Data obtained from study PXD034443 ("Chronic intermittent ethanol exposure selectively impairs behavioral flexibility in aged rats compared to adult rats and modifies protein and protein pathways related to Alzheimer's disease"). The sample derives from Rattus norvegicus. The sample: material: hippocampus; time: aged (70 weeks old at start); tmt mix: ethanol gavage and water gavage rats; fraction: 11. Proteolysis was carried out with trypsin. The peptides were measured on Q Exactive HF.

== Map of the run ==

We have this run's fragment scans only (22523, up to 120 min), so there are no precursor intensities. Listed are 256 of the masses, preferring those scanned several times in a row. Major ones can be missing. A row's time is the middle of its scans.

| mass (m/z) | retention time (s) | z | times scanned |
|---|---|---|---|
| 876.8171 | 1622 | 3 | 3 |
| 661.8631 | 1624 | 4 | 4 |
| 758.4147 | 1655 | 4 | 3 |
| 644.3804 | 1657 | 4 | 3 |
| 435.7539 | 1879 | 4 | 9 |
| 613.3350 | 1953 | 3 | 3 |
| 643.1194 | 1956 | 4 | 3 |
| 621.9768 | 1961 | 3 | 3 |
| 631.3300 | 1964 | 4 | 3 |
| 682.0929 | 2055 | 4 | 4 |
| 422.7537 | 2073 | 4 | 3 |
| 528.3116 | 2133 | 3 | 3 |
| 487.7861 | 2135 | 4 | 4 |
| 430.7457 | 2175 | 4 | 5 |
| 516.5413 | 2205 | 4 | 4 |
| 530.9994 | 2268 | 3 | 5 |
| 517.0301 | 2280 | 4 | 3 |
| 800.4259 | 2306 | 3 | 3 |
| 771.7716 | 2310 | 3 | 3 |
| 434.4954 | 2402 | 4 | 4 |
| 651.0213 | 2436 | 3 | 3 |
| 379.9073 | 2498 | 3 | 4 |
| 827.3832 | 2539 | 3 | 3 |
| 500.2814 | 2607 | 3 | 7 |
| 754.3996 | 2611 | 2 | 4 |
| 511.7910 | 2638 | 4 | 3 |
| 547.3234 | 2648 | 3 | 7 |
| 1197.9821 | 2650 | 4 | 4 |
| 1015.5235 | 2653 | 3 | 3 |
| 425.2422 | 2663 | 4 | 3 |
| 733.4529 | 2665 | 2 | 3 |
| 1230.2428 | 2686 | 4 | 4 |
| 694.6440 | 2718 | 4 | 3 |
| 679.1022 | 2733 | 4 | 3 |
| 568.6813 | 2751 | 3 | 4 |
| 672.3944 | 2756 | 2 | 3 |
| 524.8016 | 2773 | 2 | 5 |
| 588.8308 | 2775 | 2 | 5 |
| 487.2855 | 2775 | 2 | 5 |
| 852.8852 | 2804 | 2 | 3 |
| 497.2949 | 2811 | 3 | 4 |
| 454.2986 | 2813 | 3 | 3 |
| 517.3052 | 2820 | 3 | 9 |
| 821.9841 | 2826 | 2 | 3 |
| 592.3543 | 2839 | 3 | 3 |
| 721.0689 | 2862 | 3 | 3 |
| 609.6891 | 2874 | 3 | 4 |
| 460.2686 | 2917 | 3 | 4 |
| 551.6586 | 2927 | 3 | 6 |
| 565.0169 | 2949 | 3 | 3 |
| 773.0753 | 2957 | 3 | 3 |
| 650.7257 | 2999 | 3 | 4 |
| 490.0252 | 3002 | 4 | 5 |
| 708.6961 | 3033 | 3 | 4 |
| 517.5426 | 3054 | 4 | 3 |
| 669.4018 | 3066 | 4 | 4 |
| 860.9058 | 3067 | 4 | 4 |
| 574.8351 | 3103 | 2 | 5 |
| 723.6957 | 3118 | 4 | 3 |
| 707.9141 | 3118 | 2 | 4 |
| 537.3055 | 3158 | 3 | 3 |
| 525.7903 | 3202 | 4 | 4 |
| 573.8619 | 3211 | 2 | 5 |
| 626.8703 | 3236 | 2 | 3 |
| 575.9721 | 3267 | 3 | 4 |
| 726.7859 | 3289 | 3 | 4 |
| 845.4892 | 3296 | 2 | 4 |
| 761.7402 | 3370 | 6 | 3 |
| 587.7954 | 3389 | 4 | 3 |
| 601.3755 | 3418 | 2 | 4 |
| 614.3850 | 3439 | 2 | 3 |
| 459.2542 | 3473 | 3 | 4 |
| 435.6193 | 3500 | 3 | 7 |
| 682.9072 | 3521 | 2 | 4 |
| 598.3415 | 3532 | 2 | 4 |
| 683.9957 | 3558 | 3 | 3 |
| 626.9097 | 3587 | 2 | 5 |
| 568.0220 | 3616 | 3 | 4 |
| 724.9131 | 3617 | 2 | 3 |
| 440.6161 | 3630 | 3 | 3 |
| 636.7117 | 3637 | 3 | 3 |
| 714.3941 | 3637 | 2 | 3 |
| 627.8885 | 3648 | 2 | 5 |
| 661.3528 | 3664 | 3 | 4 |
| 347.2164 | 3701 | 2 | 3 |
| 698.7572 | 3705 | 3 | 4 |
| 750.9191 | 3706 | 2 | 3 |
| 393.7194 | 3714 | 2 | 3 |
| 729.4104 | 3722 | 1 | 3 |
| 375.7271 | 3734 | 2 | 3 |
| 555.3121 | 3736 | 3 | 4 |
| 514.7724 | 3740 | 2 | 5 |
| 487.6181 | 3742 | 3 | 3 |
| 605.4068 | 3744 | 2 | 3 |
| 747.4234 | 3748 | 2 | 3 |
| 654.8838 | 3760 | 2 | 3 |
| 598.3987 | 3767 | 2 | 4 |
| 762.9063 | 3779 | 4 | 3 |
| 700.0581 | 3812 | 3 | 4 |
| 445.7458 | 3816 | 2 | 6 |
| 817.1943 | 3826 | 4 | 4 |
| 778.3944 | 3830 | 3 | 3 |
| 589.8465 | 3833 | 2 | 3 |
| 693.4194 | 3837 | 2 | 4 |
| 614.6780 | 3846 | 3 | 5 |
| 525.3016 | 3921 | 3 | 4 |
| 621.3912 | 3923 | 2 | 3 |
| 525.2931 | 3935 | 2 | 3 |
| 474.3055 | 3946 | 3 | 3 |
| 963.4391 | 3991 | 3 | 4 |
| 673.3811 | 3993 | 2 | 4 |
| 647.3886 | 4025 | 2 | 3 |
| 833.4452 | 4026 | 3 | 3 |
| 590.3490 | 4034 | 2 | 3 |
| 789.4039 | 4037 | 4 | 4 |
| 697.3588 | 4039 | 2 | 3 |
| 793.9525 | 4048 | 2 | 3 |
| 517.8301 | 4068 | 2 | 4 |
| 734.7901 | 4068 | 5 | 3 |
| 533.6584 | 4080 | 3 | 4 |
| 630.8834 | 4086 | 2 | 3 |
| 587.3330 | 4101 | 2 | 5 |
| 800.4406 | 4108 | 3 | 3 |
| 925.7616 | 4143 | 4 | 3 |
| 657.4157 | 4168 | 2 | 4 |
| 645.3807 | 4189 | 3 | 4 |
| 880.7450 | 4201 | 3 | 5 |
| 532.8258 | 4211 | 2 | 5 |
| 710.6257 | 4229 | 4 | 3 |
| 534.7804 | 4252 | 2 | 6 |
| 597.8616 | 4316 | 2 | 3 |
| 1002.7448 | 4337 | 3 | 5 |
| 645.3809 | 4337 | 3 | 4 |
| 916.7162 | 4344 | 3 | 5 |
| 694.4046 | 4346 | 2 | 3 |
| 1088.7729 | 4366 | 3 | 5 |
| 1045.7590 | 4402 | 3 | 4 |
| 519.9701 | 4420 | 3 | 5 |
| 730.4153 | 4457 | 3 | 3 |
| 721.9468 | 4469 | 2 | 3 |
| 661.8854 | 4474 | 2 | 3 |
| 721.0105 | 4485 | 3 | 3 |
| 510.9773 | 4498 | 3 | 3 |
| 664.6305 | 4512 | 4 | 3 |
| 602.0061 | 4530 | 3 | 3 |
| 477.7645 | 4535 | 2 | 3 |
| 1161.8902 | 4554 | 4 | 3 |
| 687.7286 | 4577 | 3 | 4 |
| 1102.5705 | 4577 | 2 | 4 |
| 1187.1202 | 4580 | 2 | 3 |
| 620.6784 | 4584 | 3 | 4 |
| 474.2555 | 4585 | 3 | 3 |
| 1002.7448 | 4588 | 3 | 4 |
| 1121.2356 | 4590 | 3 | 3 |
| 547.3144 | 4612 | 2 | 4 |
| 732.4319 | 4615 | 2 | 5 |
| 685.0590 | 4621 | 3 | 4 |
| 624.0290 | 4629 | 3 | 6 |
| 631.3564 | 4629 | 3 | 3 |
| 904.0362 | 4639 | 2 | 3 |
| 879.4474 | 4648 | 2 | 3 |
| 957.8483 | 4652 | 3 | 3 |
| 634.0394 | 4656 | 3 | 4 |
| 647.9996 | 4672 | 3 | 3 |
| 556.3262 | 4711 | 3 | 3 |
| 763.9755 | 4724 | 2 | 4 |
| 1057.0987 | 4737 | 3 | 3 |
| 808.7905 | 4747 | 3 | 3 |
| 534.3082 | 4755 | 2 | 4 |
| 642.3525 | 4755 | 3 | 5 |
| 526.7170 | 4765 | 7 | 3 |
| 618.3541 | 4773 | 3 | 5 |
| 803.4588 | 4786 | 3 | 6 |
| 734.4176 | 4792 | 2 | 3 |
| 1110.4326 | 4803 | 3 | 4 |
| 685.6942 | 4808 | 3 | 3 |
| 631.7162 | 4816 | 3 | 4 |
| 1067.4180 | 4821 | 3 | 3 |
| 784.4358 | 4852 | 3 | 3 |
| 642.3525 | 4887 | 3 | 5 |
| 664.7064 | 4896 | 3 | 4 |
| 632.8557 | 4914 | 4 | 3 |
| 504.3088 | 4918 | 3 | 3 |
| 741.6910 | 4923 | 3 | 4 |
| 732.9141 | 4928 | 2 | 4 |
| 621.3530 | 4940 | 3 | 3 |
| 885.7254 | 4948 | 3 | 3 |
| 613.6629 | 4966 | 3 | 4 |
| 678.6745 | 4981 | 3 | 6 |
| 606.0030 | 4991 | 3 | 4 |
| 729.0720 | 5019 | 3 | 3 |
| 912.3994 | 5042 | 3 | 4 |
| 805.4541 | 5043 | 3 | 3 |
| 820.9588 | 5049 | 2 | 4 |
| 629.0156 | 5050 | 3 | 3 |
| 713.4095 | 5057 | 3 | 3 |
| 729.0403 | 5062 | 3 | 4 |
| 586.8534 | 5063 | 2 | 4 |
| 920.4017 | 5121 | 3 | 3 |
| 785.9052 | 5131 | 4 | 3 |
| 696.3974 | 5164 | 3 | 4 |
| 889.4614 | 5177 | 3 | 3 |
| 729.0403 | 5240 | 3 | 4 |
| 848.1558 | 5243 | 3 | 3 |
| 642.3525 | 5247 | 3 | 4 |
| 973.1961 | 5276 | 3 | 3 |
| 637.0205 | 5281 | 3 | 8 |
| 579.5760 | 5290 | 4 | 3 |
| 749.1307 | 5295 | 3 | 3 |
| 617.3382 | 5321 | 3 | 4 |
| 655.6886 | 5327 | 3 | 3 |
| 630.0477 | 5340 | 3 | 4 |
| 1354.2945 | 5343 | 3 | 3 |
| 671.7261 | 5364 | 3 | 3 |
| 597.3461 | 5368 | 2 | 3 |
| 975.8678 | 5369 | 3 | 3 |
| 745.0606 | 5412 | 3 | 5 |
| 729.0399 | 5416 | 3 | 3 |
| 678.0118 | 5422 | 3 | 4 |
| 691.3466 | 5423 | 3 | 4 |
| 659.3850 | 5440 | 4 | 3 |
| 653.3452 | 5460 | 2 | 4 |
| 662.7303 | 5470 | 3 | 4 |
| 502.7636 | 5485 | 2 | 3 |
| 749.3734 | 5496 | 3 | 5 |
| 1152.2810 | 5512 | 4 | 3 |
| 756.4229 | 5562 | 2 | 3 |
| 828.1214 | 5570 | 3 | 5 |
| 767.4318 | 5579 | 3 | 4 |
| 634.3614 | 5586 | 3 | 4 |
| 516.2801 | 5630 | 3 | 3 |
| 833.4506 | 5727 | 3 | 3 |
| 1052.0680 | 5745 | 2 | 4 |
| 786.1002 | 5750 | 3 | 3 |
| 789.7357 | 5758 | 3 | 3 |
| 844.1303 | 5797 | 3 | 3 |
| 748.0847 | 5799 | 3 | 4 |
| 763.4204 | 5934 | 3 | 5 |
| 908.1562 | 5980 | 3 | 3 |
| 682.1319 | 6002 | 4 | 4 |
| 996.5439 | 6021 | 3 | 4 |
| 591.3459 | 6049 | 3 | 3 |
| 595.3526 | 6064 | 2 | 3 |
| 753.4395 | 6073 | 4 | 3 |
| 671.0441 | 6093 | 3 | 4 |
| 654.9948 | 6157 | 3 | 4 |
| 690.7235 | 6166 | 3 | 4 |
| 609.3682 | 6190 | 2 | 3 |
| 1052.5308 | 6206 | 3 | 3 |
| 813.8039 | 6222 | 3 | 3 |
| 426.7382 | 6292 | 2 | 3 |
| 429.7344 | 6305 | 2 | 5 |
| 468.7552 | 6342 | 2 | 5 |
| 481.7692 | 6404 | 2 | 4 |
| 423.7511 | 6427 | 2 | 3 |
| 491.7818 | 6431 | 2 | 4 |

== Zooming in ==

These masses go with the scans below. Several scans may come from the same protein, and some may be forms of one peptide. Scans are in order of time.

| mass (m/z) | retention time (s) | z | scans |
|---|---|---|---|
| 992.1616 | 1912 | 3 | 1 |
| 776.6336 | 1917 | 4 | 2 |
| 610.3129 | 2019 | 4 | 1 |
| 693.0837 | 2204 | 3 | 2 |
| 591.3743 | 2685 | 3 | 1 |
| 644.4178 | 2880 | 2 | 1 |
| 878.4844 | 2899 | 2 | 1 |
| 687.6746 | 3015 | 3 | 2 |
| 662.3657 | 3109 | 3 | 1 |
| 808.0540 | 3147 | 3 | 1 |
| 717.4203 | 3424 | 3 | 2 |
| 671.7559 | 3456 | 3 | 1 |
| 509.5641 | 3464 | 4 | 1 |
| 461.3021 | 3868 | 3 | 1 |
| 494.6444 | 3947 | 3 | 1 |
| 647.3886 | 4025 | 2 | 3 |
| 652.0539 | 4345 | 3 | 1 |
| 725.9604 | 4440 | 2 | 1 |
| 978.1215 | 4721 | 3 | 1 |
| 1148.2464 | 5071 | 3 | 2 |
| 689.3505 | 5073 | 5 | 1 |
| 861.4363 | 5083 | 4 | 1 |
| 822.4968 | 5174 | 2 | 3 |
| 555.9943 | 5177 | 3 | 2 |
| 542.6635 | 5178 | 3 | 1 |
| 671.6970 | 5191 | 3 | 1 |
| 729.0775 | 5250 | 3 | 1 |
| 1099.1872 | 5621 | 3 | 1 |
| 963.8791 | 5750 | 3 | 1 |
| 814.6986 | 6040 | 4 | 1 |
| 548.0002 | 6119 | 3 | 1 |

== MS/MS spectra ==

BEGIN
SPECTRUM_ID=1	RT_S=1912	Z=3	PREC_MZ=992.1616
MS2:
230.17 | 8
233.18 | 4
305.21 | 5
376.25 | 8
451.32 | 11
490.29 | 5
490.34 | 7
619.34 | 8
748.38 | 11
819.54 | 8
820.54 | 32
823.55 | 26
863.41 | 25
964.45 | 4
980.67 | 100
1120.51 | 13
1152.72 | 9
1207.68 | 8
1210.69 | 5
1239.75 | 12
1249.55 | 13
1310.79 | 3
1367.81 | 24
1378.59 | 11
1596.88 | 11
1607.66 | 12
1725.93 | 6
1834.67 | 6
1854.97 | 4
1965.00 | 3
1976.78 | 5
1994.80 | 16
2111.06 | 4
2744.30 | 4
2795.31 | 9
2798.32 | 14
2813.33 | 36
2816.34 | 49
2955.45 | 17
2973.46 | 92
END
Ions assigned:
ion	m/z
tag ion	305.21
b1	376.25
y1	451.32
b2	490.29
b3	619.34
b4	748.38
b5	863.41
y3	980.67
b7	1120.51
y5	1152.72
y6	1239.75
b8	1249.55
y7	1310.79
y8	1367.81
b9	1378.59
y11	1596.88
b12	1607.66
y12	1725.93
y13	1854.97
y14-H2O	1965.00
b17-H2O	1976.78
b17	1994.80
Peptide: [TMTpro]-ANEEDEQEEGGDGASGDPK[TMTpro]K[TMTpro]
Chance of being right: 99%
Runners-up: none

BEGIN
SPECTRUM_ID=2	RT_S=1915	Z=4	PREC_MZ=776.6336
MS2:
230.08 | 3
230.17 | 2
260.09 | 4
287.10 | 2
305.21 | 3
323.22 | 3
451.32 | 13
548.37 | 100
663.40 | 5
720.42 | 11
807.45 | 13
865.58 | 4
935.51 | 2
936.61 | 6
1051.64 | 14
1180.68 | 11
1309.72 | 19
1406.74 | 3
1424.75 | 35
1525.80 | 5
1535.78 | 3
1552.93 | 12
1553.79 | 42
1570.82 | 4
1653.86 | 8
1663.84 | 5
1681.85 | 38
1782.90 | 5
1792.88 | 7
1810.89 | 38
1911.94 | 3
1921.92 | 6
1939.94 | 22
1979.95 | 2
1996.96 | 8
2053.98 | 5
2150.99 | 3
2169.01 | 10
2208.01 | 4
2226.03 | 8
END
Ions assigned:
ion	m/z
int(GGD)	230.08
int(SGD)	260.09
int(GGDG)	287.10
tag ion	305.21
y1	451.32
y2	548.37
y3	663.40
y4	720.42
y5	807.45
b2	865.58
y7	935.51
b3	936.61
b4	1051.64
b5	1180.68
b6	1309.72
b7-H2O	1406.74
b7	1424.75
a8	1525.80
b8-H2O	1535.78
b8	1553.79
a9	1653.86
b9-H2O	1663.84
b9	1681.85
a10	1782.90
b10-H2O	1792.88
b10	1810.89
a11	1911.94
b11-H2O	1921.92
b11	1939.94
b12-NH3	1979.95
b12	1996.96
b13	2053.98
b14-H2O	2150.99
b14	2169.01
b15-H2O	2208.01
b15	2226.03
Peptide: [TMTpro]-QK[TMTpro]AN[Deamidated]EEDEQEEGGDGASGDPK[TMTpro]
Chance of being right: 99%
Runners-up: none

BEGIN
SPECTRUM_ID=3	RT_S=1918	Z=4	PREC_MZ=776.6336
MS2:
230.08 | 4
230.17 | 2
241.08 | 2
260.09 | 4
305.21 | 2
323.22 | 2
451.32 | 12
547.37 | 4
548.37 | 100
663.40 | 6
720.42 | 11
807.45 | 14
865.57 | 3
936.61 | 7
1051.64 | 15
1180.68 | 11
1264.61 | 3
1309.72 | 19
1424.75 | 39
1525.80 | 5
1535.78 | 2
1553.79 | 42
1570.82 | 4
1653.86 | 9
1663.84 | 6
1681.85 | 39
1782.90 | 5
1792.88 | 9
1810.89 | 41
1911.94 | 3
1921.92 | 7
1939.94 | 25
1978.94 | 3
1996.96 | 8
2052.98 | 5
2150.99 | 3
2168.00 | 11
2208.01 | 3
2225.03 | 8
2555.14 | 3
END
Same precursor as scan 2 and at about the same time. The peaks in common include scan 2's b10, b11, b12, y1, y2, y3, y4 and y5.
Ions assigned:
ion	m/z
int(GGD)	230.08
int(SGD)	260.09
tag ion	305.21
y1	451.32
y2	548.37
y3	663.40
y4	720.42
y5	807.45
b2	865.57
b3	936.61
b4	1051.64
b5	1180.68
b6	1309.72
b7	1424.75
a8	1525.80
b8-H2O	1535.78
b8	1553.79
a9	1653.86
b9-H2O	1663.84
b9	1681.85
a10	1782.90
b10-H2O	1792.88
b10	1810.89
a11	1911.94
b11-H2O	1921.92
b11	1939.94
b12-H2O	1978.94
b12	1996.96
b14-H2O	2150.99
b15-H2O	2208.01
Peptide: [TMTpro]-QK[TMTpro]AN[Deamidated]EEDEQEEGGDGASGDPK[TMTpro]
Chance of being right: 99%
Runners-up: none

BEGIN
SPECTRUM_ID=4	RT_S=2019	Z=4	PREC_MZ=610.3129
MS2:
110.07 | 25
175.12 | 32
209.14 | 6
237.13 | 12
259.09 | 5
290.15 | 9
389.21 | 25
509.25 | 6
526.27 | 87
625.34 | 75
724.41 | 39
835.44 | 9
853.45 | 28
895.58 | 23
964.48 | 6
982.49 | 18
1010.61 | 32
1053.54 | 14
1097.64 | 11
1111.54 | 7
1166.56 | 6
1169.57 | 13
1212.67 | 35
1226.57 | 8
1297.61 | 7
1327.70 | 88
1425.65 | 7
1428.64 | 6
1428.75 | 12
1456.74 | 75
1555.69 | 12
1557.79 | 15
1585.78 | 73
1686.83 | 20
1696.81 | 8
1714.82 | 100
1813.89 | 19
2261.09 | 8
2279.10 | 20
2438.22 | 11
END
Ions assigned:
ion	m/z
imm H	110.07
y1	175.12
int(VH-CO)	209.14
int(VH)	237.13
int(EE)	259.09
y2	290.15
y3	389.21
y4-NH3	509.25
y4	526.27
y5	625.34
y6	724.41
y7-H2O	835.44
y7	853.45
b3	895.58
y8-H2O	964.48
y8	982.49
b4	1010.61
b5	1097.64
y9	1111.54
b6	1212.67
y10	1226.57
b7	1327.70
a8	1428.75
b8	1456.74
a9	1557.79
b9	1585.78
a10	1686.83
b10-H2O	1696.81
b10	1714.82
b11	1813.89
p	2438.22
Peptide: [TMTpro]-SAK[TMTpro]DSDDEEEVVHVDR
Chance of being right: 99%
Runners-up: none

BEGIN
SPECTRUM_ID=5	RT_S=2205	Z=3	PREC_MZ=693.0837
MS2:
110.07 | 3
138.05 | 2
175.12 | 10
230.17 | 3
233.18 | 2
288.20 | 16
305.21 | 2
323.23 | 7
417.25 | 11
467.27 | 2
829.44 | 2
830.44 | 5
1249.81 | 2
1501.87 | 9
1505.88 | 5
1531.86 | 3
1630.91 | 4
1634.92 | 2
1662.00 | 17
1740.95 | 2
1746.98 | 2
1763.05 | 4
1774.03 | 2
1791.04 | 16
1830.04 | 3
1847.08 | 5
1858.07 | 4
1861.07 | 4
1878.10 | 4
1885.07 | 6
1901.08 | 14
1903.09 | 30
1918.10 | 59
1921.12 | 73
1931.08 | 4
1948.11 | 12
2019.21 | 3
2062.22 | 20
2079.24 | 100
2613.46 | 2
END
Ions assigned: no assignments
Peptide: not identified

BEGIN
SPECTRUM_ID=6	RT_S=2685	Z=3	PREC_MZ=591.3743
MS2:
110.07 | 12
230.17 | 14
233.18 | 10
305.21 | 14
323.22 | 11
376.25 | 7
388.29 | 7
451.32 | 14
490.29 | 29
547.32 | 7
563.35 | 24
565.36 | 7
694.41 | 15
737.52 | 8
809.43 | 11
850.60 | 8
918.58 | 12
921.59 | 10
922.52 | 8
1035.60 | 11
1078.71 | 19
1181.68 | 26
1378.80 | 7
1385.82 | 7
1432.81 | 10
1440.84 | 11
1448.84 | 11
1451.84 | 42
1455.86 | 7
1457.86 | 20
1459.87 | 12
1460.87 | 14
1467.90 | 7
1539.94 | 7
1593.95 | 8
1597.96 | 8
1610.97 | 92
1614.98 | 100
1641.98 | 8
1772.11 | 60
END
Ions assigned:
ion	m/z
tag ion	305.21
y1	451.32
y2	565.36
y3	694.41
b1	737.52
y4	809.43
b2	850.60
y5	922.52
y6	1035.60
b4	1078.71
p	1772.11
Peptide: [TMTpro]-K[TMTpro]LLDENK[TMTpro]
Chance of being right: 90%
Runners-up: none

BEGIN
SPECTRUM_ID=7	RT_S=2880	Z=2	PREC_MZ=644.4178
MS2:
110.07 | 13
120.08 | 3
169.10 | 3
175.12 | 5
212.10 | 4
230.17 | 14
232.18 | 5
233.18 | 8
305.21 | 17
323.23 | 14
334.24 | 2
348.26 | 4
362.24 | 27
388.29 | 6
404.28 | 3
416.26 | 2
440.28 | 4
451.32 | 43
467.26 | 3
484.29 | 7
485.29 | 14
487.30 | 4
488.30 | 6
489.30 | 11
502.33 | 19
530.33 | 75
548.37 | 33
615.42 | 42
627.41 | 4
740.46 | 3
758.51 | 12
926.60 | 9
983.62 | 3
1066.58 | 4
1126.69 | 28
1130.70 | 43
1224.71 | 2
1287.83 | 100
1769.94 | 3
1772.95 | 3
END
Ions assigned:
ion	m/z
tag ion	305.21
a1	334.24
b1	362.24
y1	451.32
a3	502.33
b3	530.33
y2	548.37
y3-H2O	627.41
b5	740.46
y4	758.51
y6	926.60
p	1287.83
Peptide: [TMTpro]-GPALPPK[TMTpro]
Chance of being right: 95%
Runners-up: none

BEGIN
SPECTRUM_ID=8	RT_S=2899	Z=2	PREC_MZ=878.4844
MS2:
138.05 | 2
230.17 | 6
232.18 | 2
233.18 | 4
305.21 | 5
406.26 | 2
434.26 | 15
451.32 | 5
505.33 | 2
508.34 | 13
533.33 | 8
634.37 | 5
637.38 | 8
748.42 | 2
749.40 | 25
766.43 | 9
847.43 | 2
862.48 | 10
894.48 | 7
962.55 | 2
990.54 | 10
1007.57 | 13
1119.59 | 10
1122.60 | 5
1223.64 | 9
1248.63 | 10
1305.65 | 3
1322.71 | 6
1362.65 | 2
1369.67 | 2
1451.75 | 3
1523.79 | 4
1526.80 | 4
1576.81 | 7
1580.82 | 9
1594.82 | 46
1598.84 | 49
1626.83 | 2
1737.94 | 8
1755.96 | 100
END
Ions assigned:
ion	m/z
tag ion	305.21
a1	406.26
b1	434.26
y1	451.32
a2	505.33
y2	508.34
b2	533.33
b3	634.37
y3	637.38
y4-H2O	748.42
b4	749.40
y4	766.43
b5	862.48
y5	894.48
a6	962.55
b6	990.54
y6	1007.57
b7	1119.59
y7	1122.60
y8	1223.64
b8	1248.63
b9	1305.65
y9	1322.71
p	1755.96
Peptide: [TMTpro]-EVTDLQEEGK[TMTpro]
Chance of being right: 99%
Runners-up: none

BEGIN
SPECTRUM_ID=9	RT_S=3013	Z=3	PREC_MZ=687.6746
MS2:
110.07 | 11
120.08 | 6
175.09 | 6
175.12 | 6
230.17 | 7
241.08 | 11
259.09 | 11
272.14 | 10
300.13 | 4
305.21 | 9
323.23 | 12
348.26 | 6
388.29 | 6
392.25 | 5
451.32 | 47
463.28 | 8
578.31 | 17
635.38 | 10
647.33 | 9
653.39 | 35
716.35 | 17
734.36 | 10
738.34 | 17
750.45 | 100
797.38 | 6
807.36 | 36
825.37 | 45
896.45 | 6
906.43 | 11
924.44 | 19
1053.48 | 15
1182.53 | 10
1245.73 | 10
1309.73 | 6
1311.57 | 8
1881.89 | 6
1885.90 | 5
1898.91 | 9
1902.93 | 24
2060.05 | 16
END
Ions assigned: no assignments
Peptide: unassigned

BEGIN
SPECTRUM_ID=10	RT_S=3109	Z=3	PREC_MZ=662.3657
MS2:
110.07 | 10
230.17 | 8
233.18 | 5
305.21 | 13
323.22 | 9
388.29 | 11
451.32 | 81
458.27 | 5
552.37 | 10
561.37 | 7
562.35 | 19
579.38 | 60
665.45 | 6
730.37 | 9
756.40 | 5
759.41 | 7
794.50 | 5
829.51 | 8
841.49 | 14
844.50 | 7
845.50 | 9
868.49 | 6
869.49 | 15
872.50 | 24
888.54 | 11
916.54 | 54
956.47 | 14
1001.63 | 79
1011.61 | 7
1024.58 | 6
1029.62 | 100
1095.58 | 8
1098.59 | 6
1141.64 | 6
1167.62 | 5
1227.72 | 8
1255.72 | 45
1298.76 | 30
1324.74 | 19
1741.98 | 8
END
Ions assigned: no assignments
Peptide: no confident match

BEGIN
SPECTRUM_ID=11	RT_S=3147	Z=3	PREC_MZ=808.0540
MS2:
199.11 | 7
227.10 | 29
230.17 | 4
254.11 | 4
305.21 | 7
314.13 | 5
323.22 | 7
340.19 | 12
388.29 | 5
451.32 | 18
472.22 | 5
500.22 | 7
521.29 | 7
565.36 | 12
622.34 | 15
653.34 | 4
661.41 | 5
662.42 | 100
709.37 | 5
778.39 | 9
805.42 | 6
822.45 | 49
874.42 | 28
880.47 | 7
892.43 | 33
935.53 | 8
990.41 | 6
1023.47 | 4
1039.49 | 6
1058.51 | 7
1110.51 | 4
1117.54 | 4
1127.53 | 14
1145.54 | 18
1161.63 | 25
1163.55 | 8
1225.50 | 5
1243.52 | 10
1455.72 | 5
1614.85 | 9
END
Ions assigned:
ion	m/z
int(PE-CO)	199.11
int(PE)	227.10
tag ion	305.21
int(SPE)	314.13
int(PEI)	340.19
y1	451.32
int(PEIC[Carbamidomethyl])	500.22
b2	521.29
y2	565.36
b3	622.34
y3	662.42
b4	709.37
b5-H3PO4	778.39
y4-NH3	805.42
y4	822.45
b6-H3PO4	892.43
y5	935.53
b6	990.41
y7	1161.63
b9-H3PO4	1163.55
b9-H2O	1243.52
Peptide: [TMTpro]-SETSS[Phospho]NPSSPEIC[Carbamidomethyl]PNK[TMTpro]
Chance of being right: 90%
Runners-up: none

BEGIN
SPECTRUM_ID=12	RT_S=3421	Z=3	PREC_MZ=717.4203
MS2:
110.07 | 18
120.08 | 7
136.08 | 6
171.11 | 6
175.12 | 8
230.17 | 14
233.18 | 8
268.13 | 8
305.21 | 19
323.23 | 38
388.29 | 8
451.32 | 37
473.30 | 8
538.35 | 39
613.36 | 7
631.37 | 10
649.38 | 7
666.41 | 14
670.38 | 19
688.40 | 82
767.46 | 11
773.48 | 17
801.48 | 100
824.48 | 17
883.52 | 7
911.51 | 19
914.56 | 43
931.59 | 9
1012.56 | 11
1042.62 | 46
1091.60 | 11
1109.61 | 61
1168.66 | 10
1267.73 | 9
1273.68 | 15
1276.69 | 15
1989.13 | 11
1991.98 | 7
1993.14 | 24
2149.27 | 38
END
Ions assigned:
ion	m/z
imm F	120.08
tag ion	305.21
y1	451.32
y5	883.52
b5	1168.66
b6	1267.73
Peptide: [TMTpro]-C[Carbamidomethyl]K[TMTpro]DGVVFGVEK[TMTpro]
Chance of being right: 90%
Runners-up: none

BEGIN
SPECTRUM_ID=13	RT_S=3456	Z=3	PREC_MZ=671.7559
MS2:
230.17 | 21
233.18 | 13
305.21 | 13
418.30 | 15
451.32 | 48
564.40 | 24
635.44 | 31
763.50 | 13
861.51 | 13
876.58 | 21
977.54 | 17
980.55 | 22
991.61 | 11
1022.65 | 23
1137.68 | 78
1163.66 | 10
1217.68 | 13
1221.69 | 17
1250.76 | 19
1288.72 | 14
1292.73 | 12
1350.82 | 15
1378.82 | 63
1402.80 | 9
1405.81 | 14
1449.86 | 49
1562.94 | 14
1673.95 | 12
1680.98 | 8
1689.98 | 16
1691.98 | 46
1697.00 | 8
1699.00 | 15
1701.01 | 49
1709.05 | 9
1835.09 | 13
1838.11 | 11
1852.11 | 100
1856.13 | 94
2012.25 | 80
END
Ions assigned:
ion	m/z
tag ion	305.21
b1	418.30
y1	451.32
y2	564.40
y3	635.44
y4	763.50
y5	876.58
y6	991.61
b4	1022.65
b5	1137.68
y8	1163.66
b6	1250.76
a7	1350.82
b7	1378.82
b8	1449.86
b9	1562.94
Peptide: [TMTpro]-LK[TMTpro]GDDLQAIK[TMTpro]
Chance of being right: 99%
Runners-up: none

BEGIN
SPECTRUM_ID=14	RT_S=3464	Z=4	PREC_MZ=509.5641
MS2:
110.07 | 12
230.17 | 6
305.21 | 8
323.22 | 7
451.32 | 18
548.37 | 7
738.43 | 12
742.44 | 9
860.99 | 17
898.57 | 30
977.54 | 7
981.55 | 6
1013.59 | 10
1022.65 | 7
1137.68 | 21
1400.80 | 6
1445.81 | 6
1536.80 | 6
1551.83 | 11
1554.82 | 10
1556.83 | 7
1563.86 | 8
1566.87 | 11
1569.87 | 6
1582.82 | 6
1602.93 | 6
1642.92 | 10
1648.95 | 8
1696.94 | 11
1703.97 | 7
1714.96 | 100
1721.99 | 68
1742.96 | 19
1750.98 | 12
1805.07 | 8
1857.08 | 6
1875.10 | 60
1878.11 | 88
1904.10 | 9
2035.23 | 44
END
Ions assigned: no assignments
Peptide: unidentified

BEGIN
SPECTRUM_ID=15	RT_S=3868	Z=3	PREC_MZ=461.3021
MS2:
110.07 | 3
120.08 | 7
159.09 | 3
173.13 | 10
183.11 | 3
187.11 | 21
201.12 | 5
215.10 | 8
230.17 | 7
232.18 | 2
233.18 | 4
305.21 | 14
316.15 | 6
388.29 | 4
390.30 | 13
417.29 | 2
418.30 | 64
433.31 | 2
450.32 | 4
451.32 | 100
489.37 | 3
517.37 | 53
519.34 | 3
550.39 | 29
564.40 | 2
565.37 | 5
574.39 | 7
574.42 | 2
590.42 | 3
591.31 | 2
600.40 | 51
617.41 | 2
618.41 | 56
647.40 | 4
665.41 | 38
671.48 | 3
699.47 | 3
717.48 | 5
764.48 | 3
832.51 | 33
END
Ions assigned:
ion	m/z
int(VT-CO)	173.13
int(VT-H2O)	183.11
int(VD-CO)	187.11
int(VT)	201.12
int(VD)	215.10
tag ion	305.21
int(TVD)	316.15
a1	390.30
b1	418.30
y1-H2O	433.31
y1	451.32
a2	489.37
b2	517.37
y2	550.39
a3	590.42
b3-H2O	600.40
b3	618.41
y3-H2O	647.40
y3	665.41
b4-H2O	699.47
b4	717.48
y4	764.48
b5	832.51
Peptide: [TMTpro]-IVTVDVK[TMTpro]
Chance of being right: 99%
Runners-up: none

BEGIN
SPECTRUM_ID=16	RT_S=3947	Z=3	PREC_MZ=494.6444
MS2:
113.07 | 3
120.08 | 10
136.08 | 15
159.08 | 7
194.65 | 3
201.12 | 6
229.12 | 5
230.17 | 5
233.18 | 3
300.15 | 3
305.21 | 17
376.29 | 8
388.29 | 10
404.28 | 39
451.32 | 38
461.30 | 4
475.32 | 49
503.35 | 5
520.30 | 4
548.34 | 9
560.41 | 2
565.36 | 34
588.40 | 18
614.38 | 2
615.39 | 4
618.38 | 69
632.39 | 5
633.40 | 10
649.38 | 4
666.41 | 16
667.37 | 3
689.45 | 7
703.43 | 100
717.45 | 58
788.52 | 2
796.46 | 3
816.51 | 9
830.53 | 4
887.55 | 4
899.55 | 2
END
Ions assigned:
ion	m/z
int(ID-CO)	201.12
int(ID)	229.12
int(AID)	300.15
tag ion	305.21
a1	376.29
b1	404.28
y1	451.32
b2	475.32
y2-NH3	548.34
a3	560.41
y2	565.36
b3	588.40
y3-NH3	649.38
y3	666.41
b4	703.43
a5	788.52
b5	816.51
b6-H2O	899.55
Peptide: [TMTpro]-VAIDLTNK[TMTpro]
Chance of being right: 99%
Runners-up: none

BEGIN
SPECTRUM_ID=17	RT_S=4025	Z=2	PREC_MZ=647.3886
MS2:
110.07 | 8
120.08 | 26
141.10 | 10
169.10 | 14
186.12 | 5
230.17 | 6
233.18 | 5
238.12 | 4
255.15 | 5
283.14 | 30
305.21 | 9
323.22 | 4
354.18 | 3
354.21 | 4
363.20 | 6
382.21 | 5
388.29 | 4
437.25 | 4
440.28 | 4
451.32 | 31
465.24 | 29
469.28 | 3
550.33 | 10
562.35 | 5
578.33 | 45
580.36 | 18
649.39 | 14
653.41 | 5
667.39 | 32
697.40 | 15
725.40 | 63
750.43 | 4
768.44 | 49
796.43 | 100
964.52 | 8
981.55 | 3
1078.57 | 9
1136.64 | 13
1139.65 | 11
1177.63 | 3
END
Ions assigned: no assignments
Peptide: none found

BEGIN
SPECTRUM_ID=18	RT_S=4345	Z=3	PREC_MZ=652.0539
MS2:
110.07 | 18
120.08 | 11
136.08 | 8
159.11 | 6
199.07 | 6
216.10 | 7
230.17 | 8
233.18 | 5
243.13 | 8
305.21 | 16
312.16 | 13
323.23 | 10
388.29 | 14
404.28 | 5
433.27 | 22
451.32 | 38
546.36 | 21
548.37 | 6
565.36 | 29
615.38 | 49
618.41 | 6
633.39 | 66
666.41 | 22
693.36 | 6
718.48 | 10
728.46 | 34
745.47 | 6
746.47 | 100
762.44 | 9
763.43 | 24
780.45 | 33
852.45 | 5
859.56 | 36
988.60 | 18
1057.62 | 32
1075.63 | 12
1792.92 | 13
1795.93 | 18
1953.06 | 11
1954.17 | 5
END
Ions assigned:
ion	m/z
int(NT)	216.10
int(LE)	243.13
tag ion	305.21
b1	433.27
y1	451.32
b2	546.36
y2	565.36
b3-H2O	615.38
b3	633.39
y3	666.41
a4	718.48
b4-H2O	728.46
b4	746.47
y4-H2O	762.44
y4-NH3	763.43
y4	780.45
b5	859.56
b6	988.60
b7-H2O	1057.62
b7	1075.63
Peptide: [TMTpro]-QISILESVNTNK[TMTpro]
Chance of being right: 99%
Runners-up: none

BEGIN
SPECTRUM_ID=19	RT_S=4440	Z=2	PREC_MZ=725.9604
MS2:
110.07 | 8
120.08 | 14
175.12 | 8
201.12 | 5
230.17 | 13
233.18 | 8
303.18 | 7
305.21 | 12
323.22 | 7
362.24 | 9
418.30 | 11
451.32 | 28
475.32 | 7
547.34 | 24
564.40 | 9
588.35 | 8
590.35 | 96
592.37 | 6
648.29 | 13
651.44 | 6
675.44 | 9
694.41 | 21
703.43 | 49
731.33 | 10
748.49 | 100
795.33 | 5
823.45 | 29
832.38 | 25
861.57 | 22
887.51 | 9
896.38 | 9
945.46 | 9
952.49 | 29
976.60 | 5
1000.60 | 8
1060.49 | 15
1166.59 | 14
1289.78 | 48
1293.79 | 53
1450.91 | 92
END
Ions assigned:
ion	m/z
int(SI)	201.12
tag ion	305.21
b1	362.24
y1	451.32
b2	475.32
y2	564.40
b3	590.35
y3	651.44
a4	675.44
b4	703.43
y4	748.49
y5	861.57
b6	887.51
y6	976.60
b7	1000.60
p	1450.91
Peptide: [TMTpro]-GLDIPSIK[TMTpro]
Chance of being right: 99%
Runners-up: none

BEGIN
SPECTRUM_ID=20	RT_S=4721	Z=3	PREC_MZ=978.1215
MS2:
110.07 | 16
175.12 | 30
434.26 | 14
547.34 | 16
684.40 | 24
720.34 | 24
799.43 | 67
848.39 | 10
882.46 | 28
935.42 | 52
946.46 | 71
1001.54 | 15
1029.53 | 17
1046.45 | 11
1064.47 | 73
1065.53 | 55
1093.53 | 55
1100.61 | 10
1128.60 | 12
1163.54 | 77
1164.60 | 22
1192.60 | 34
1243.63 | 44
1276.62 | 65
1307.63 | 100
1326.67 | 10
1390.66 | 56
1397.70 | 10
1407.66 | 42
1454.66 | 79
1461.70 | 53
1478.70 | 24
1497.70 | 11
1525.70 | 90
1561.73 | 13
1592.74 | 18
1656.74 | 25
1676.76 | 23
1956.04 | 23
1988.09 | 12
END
Ions assigned:
ion	m/z
imm H	110.07
y1	175.12
b1	434.26
b2	547.34
b3	684.40
y6	720.34
b4	799.43
y7	848.39
b5-CH4SO	882.46
y8	935.42
b5	946.46
b6-CH4SO	1029.53
y9-H2O	1046.45
y9	1064.47
a6	1065.53
b6	1093.53
b7-CH4SO	1128.60
y10	1163.54
a7	1164.60
b7	1192.60
b8-CH4SO	1243.63
y11	1276.62
b8	1307.63
b9-CH4SO	1390.66
y12	1407.66
b9	1454.66
b10-CH4SO	1461.70
y13	1478.70
a10	1497.70
b10	1525.70
y14-CH4SO	1561.73
b11-CH4SO	1592.74
b11	1656.74
y15-CH4SO	1676.76
Peptide: [TMTpro]-ELHDM[Oxidation]FVDM[Oxidation]AMLVESQGEMIDR
Chance of being right: 99%
Runners-up: none

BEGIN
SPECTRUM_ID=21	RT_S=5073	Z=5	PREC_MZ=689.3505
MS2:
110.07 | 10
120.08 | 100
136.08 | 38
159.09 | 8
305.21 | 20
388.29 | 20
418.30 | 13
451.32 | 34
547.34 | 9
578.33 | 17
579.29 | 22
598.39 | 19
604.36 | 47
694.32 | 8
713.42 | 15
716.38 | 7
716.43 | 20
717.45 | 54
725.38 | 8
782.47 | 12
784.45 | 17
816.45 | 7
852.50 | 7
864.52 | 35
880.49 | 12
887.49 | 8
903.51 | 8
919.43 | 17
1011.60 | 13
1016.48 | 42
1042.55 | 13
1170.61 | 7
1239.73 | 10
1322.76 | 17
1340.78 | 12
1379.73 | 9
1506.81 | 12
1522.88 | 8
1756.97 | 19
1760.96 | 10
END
Ions assigned:
ion	m/z
imm F	120.08
imm Y	136.08
tag ion	305.21
b1	418.30
b2	547.34
y5	579.29
b3	604.36
y6	694.32
y10-NH3(2+)	716.38
b4	717.45
b5	864.52
y8	919.43
y9	1016.48
Peptide: [TMTpro]-LEGIFFSC[Carbamidomethyl]STEFNTGK[TMTpro]PPQDSPYGR
Chance of being right: 90%
Runners-up: none

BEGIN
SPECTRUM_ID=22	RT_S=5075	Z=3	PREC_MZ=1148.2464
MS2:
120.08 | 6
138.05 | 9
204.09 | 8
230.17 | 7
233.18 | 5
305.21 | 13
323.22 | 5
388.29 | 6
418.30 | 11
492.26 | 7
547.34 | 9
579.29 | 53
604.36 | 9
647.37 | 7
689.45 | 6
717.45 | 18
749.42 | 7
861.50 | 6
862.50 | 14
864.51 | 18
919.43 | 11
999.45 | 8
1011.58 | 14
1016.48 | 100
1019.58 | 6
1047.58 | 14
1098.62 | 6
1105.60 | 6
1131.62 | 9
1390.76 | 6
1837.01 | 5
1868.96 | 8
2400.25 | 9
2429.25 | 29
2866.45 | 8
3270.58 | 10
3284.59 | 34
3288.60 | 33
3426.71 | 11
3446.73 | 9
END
The same neutral mass as scan 21, in a different charge state and at about the same time. The peaks in common include that scan's b1, b2, b3, b4, b5, y5, y8 and y9.
Ions assigned:
ion	m/z
imm F	120.08
tag ion	305.21
b1	418.30
y4	492.26
b2	547.34
y5	579.29
b3	604.36
a4	689.45
b4	717.45
b5	864.51
y8	919.43
y9-NH3	999.45
b6	1011.58
y9	1016.48
b7	1098.62
Peptide: [TMTpro]-LEGIFFSC[Carbamidomethyl]STEFNTGK[TMTpro]PPQDSPYGR
Chance of being right: 90%
Runners-up: none

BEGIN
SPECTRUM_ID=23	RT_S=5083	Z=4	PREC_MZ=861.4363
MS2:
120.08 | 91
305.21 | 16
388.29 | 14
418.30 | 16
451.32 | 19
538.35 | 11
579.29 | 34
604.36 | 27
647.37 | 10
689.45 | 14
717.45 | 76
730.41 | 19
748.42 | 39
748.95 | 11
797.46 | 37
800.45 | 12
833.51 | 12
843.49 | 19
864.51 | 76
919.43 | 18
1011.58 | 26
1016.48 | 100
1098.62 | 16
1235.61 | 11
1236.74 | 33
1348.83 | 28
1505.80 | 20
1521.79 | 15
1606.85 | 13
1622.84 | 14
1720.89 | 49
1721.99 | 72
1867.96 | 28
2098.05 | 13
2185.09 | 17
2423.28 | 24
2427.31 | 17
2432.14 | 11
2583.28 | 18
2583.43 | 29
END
Same neutral mass as scan 21, in a different charge state and at about the same time. Shared peaks include that scan's b1, b3, b4, b5, y5, y8 and y9.
Ions assigned:
ion	m/z
imm F	120.08
tag ion	305.21
b1	418.30
y5	579.29
b3	604.36
a4	689.45
b4	717.45
b5	864.51
y8	919.43
b6	1011.58
y9	1016.48
b7	1098.62
y11	1505.80
y12	1606.85
y13	1720.89
y14	1867.96
y16	2098.05
y17	2185.09
y19	2432.14
Peptide: [TMTpro]-LEGIFFSC[Carbamidomethyl]STEFNTGK[TMTpro]PPQDSPYGR
Chance of being right: 99%
Runners-up: none

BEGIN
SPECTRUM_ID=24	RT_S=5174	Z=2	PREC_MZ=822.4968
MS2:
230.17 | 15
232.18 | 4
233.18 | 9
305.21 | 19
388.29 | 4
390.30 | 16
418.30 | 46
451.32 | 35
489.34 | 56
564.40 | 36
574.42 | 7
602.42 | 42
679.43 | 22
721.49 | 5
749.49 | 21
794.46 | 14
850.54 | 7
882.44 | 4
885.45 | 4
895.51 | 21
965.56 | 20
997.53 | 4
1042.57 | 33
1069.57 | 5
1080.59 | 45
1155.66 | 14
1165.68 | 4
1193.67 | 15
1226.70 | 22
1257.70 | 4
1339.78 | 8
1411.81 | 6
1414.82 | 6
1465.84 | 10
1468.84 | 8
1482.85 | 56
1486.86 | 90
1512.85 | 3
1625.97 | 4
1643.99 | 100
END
Ions assigned:
ion	m/z
tag ion	305.21
a1	390.30
b1	418.30
y1	451.32
b2	489.34
y2	564.40
a3	574.42
b3	602.42
y3	679.43
a4	721.49
b4	749.49
y4	794.46
b5	850.54
y5	895.51
b6	965.56
y6	1042.57
b7	1080.59
y7	1155.66
a8	1165.68
b8	1193.67
y8	1226.70
p	1643.99
Peptide: [TMTpro]-LAIFTDDIK[TMTpro]
Chance of being right: 99%
Runners-up: none

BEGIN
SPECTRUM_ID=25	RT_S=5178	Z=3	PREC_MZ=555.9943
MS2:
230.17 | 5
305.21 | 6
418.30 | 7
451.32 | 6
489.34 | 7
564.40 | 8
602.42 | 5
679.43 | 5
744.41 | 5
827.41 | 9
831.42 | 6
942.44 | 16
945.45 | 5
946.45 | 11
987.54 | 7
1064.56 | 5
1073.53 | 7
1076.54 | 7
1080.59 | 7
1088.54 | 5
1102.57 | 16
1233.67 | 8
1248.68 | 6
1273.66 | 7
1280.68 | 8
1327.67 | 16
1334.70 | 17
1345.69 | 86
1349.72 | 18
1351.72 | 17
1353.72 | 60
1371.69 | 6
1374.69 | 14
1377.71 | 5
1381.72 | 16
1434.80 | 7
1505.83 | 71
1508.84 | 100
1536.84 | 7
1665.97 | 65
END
Ions assigned:
ion	m/z
tag ion	305.21
b1	418.30
y1	451.32
b2	489.34
y2	564.40
b3	602.42
y3	679.43
b6	987.54
y6	1064.56
b7	1102.57
y8	1248.68
p	1665.97
Peptide: [TMTpro]-LAIFTDDIK[TMTpro] with a sodium ion in place of a proton (+21.982 Da) (unlocalised)
Chance of being right: 40%
Runners-up: none

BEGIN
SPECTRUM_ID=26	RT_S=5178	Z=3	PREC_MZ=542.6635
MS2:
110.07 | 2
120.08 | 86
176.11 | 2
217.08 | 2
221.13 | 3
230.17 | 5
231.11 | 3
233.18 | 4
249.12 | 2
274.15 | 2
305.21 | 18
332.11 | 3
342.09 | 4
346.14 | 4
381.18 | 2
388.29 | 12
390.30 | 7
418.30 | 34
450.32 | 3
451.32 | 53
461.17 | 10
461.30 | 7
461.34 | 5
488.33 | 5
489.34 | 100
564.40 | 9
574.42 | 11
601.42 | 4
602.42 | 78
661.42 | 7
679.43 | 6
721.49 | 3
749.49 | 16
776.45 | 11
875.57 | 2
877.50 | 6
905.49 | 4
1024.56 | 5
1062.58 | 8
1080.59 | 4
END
Compared with scan 24, the neutral mass is about 18.01 Da lighter. Shared peaks include scan 24's b1, b2, b3, b4, y1, y2 and y3. Moved by the same mass: that scan's b7 to 1062.58, y4 to 776.45, y5 to 877.50, y6 to 1024.56.
Ions assigned:
ion	m/z
imm F	120.08
int(FT-CO)	221.13
int(FT-H2O)	231.11
int(FT)	249.12
tag ion	305.21
int(FTD[Dehydrated])	346.14
a1	390.30
b1	418.30
y1	451.32
int(FTD[Dehydrated]D)	461.17
a2	461.34
b2	489.34
y2	564.40
a3	574.42
b3	602.42
y3-H2O	661.42
y3	679.43
a4	721.49
b4	749.49
y4	776.45
y5	877.50
y6	1024.56
b7	1062.58
Peptide: [TMTpro]-LAIFTD[Dehydrated]DIK[TMTpro]
Chance of being right: 60%
Runners-up: [TMTpro]-LAIFT[Dehydrated]DDIK[TMTpro], 15%; [TMTpro]-LAIFTDD[Dehydrated]IK[TMTpro], 10%

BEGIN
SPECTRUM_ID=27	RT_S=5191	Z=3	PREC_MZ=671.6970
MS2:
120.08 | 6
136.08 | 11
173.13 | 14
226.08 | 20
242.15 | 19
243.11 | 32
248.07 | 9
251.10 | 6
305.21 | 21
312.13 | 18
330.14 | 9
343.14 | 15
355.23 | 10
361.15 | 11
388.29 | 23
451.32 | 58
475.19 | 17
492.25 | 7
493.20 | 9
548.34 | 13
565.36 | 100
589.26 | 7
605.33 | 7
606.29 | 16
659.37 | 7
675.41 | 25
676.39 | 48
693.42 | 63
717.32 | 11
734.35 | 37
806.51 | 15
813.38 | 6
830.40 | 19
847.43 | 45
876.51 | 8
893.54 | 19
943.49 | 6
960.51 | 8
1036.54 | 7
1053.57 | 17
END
Ions assigned:
ion	m/z
imm Y	136.08
b2-NH3	226.08
int(LQ)	242.15
b2	243.11
int(C[Carbamidomethyl]S)	248.07
int(SY)	251.10
tag ion	305.21
b3-H2O	312.13
b3	330.14
int(LC[Carbamidomethyl]S-H2O)	343.14
int(LQL)	355.23
int(LC[Carbamidomethyl]S)	361.15
y1	451.32
b4-H2O	475.19
int(QSYL)	492.25
b4	493.20
y2-NH3	548.34
y2	565.36
b5-NH3	589.26
b5	606.29
y3-H2O	675.41
y3-NH3	676.39
y3	693.42
b6-NH3	717.32
b6	734.35
y4	806.51
b7-NH3	830.40
b7	847.43
y5-NH3	876.51
y5	893.54
b8-NH3	943.49
b8	960.51
y6-NH3	1036.54
y6	1053.57
Peptide: NQSYLQLLC[Carbamidomethyl]SLQNK[TMTpro]
Chance of being right: 99%
Runners-up: none

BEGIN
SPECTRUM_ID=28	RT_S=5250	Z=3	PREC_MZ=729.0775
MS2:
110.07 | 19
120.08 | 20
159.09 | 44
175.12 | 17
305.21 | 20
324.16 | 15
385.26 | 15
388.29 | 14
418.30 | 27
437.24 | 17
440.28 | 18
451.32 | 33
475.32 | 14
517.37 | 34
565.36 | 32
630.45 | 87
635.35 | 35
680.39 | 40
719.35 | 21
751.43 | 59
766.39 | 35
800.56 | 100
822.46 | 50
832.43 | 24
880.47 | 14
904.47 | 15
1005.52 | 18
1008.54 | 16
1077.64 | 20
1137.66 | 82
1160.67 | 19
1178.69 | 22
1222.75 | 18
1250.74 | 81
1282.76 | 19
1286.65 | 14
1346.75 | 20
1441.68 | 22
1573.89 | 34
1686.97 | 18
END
Ions assigned:
ion	m/z
imm W	159.09
tag ion	305.21
b1	418.30
y1	451.32
b2	517.37
y2	565.36
b3	630.45
y3	680.39
y4	751.43
b5	800.56
y5	822.46
y6	1008.54
Peptide: [TMTpro]-IVLVAM[Oxidation]ETWAADNK[TMTpro]
Chance of being right: 99%
Runners-up: none

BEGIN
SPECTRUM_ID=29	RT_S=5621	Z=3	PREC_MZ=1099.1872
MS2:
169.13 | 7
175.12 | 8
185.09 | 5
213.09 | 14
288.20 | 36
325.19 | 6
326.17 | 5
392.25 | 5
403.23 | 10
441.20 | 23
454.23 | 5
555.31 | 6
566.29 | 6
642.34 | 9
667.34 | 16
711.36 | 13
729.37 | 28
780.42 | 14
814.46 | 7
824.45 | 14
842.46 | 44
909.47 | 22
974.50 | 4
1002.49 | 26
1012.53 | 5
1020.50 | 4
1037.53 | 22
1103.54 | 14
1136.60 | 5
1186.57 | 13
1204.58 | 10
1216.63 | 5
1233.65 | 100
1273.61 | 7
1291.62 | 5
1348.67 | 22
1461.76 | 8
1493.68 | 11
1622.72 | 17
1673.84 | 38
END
Ions assigned:
ion	m/z
y1	175.12
int(PD-CO)	185.09
int(PD)	213.09
y2	288.20
int(PVQ)	325.19
int(PDL)	326.17
b1	392.25
y3	403.23
int(PDLD)	441.20
int(PVQE)	454.23
b2	555.31
y4	566.29
b3	642.34
y5	667.34
b4-H2O	711.36
b4	729.37
y6	780.42
a5	814.46
b5-H2O	824.45
b5	842.46
y7	909.47
a6	974.50
b6	1002.49
y8-NH3	1020.50
y8	1037.53
b7	1103.54
y9	1136.60
b8-H2O	1186.57
b8	1204.58
y10-NH3	1216.63
y10	1233.65
b9-H2O	1273.61
b9	1291.62
y11	1348.67
y12	1461.76
b11	1493.68
b12	1622.72
y14	1673.84
Peptide: [TMTpro]-SYSSIC[Carbamidomethyl]TTSSDEPDLDPVQELTYDLR
Chance of being right: 99%
Runners-up: none

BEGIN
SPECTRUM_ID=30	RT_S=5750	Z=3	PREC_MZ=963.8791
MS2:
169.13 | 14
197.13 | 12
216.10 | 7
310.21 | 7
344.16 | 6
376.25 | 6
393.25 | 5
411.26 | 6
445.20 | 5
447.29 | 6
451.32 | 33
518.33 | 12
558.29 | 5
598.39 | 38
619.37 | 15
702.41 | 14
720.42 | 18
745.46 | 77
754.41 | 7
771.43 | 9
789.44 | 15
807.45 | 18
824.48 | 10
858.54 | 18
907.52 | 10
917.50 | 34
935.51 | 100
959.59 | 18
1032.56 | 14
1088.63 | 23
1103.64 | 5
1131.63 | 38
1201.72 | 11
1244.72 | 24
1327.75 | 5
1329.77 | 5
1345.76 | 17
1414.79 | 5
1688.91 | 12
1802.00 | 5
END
Ions assigned:
ion	m/z
int(PV-CO)	169.13
int(PV)	197.13
int(SQ)	216.10
int(PVL)	310.21
int(SQQ)	344.16
b1	376.25
int(PVLT)	411.26
int(TSQQ)	445.20
b2	447.29
y1	451.32
b3	518.33
y2	598.39
b4	619.37
b5-H2O	702.41
b5	720.42
y3	745.46
b6-H2O	789.44
b6	807.45
y4	858.54
a7	907.52
b7-H2O	917.50
b7	935.51
y5	959.59
b8	1032.56
y6	1088.63
a9	1103.64
b9	1131.63
y7	1201.72
b10	1244.72
b11-H2O	1327.75
y8	1329.77
b11	1345.76
b12-H2O	1414.79
b14	1688.91
b15	1802.00
Peptide: [TMTpro]-AAATTSQPVLTSQQIETIFFK[TMTpro]
Chance of being right: 99%
Runners-up: none

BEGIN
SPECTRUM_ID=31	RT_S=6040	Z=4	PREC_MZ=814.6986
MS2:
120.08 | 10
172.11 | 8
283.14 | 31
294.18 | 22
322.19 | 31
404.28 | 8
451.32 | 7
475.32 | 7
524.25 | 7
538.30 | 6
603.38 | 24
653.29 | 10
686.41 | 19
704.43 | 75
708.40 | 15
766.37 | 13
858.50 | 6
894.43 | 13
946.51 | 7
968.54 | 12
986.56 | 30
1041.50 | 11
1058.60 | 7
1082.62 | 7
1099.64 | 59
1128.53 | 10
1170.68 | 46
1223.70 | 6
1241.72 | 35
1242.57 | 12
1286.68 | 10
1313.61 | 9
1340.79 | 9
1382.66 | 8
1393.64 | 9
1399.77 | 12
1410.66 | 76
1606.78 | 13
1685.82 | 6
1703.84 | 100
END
Ions assigned:
ion	m/z
imm F	120.08
int(PGQ)	283.14
int(PPV)	294.18
y2	322.19
b1	404.28
b2	475.32
y4	524.25
int(PGQLAA)	538.30
b3	603.38
y5	653.29
b4-H2O	686.41
b4	704.43
y6	766.37
b6	858.50
y7	894.43
b7-H2O	968.54
b7	986.56
y8	1041.50
b8-NH3	1082.62
b8	1099.64
y9	1128.53
b9	1170.68
b10-H2O	1223.70
b10	1241.72
y10	1242.57
y11	1313.61
b11	1340.79
y12-NH3	1393.64
y12	1410.66
y14	1606.78
y15-H2O	1685.82
y15	1703.84
Peptide: [TMTpro]-VAQTPGQLAAVVLPPVPANSFQLESDFR
Chance of being right: 99%
Runners-up: none

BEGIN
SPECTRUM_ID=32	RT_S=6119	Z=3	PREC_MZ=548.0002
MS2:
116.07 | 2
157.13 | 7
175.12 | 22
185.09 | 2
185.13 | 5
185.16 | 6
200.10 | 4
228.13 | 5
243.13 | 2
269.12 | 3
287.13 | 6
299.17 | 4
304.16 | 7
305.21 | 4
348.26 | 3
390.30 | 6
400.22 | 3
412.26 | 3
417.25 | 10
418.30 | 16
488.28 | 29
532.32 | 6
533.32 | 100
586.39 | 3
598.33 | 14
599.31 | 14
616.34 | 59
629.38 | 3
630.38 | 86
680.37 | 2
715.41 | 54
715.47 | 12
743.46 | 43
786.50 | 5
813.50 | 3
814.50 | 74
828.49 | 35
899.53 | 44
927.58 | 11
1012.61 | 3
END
Ions assigned:
ion	m/z
int(LA-CO)	157.13
y1	175.12
int(LA)	185.13
int(QA)	200.10
int(VQ)	228.13
int(IE)	243.13
y2-NH3	287.13
int(VQA)	299.17
y2	304.16
tag ion	305.21
a1	390.30
y3-NH3	400.22
int(ALVQ)	412.26
y3	417.25
b1	418.30
y4	488.28
b2	533.32
y5-H2O	598.33
y5-NH3	599.31
y5	616.34
b3	630.38
y6	715.41
a4	715.47
b4	743.46
a5	786.50
b5	814.50
y7	828.49
y8	899.53
b6	927.58
y9	1012.61
Peptide: [TMTpro]-IDPLALVQAIER
Chance of being right: 99%
Runners-up: none

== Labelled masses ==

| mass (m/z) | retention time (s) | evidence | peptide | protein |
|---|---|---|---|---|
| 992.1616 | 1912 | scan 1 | [TMTpro]-ANEEDEQEEGGDGASGDPK[TMTpro]K[TMTpro] | Pdap1 |
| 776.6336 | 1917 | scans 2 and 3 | [TMTpro]-QK[TMTpro]AN[Deamidated]EEDEQEEGGDGASGDPK[TMTpro] | Pdap1 |
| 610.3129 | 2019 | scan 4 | [TMTpro]-SAK[TMTpro]DSDDEEEVVHVDR | Stx1b |
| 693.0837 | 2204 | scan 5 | unlabelled | - |
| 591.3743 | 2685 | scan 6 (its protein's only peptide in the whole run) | [TMTpro]-K[TMTpro]LLDENK[TMTpro] | Map3k7 (rests on one peptide) |
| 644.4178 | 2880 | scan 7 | [TMTpro]-GPALPPK[TMTpro] | Zwint |
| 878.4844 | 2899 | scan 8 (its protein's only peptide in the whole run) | [TMTpro]-EVTDLQEEGK[TMTpro] | Parvin, beta (Predicted) (A6HTB6) (rests on one peptide) |
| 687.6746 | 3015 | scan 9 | unlabelled | - |
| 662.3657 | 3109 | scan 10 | unlabelled | - |
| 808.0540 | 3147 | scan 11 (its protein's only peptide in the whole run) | [TMTpro]-SETSS[Phospho]NPSSPEIC[Carbamidomethyl]PNK[TMTpro] | Rap1gap2 (rests on one peptide) |
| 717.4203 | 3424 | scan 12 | [TMTpro]-C[Carbamidomethyl]K[TMTpro]DGVVFGVEK[TMTpro] | Psma3 |
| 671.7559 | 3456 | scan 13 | [TMTpro]-LK[TMTpro]GDDLQAIK[TMTpro] | a variant or close relative of Hnrnpc |
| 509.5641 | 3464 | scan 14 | unlabelled | - |
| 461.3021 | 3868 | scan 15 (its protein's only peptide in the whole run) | [TMTpro]-IVTVDVK[TMTpro] | Sdk2 (rests on one peptide) |
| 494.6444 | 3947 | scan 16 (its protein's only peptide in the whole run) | [TMTpro]-VAIDLTNK[TMTpro] | Pla2g7 (rests on one peptide) |
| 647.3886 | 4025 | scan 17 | unlabelled | - |
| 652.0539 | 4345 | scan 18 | [TMTpro]-QISILESVNTNK[TMTpro] | Ufl1 |
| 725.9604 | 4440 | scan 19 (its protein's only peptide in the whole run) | [TMTpro]-GLDIPSIK[TMTpro] | Ddx42 (rests on one peptide) |
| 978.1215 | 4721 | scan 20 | [TMTpro]-ELHDM[Oxidation]FVDM[Oxidation]AMLVESQGEMIDR | Stx1b |
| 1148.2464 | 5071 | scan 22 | [TMTpro]-LEGIFFSC[Carbamidomethyl]STEFNTGK[TMTpro]PPQDSPYGR | Phyhipl |
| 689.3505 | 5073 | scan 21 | [TMTpro]-LEGIFFSC[Carbamidomethyl]STEFNTGK[TMTpro]PPQDSPYGR | Phyhipl |
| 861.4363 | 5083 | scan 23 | [TMTpro]-LEGIFFSC[Carbamidomethyl]STEFNTGK[TMTpro]PPQDSPYGR | Phyhipl |
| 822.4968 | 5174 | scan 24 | [TMTpro]-LAIFTDDIK[TMTpro] | Stx1b |
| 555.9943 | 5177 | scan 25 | [TMTpro]-LAIFTDDIK[TMTpro] and a sodium ion in place of a proton (+21.982 Da), position not fixed by the fragments (only a guess) | Stx1b, if the peptide is right |
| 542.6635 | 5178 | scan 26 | [TMTpro]-LAIFTD[Dehydrated]DIK[TMTpro] (site uncertain) | Stx1b |
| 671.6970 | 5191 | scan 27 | NQSYLQLLC[Carbamidomethyl]SLQNK[TMTpro] | Zwint |
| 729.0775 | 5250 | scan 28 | [TMTpro]-IVLVAM[Oxidation]ETWAADNK[TMTpro] | Adam22 |
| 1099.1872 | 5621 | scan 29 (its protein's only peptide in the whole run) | [TMTpro]-SYSSIC[Carbamidomethyl]TTSSDEPDLDPVQELTYDLR | Wdr11 (rests on one peptide) |
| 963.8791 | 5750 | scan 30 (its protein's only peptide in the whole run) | [TMTpro]-AAATTSQPVLTSQQIETIFFK[TMTpro] | Bcr (rests on one peptide) |
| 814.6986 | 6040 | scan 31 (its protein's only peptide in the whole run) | [TMTpro]-VAQTPGQLAAVVLPPVPANSFQLESDFR | Rpap3 (rests on one peptide) |
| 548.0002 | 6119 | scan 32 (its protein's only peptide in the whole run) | [TMTpro]-IDPLALVQAIER | Trip12 (rests on one peptide) |

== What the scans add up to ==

- Scans 1, 2 and 3: 2 peptides of 28 kDa heat- and acid-stable phosphoprotein (Pdap1, Q62785). These scans cover residues 32-53 of its 181 residues.
- Scans 4, 20, 24 and 26: 3 peptides of Syntaxin-1B (Stx1b, P61265). These scans cover residues 10-25, 173-181 and 210-231 of its 288 residues. Scan 25 may belong here too.
- Scans 7 and 27: 2 peptides of Outer kinetochore KNL1 complex subunit ZWINT (Zwint, Q8VIL3). These scans cover residues 230-243 and 258-264 of its 266 residues.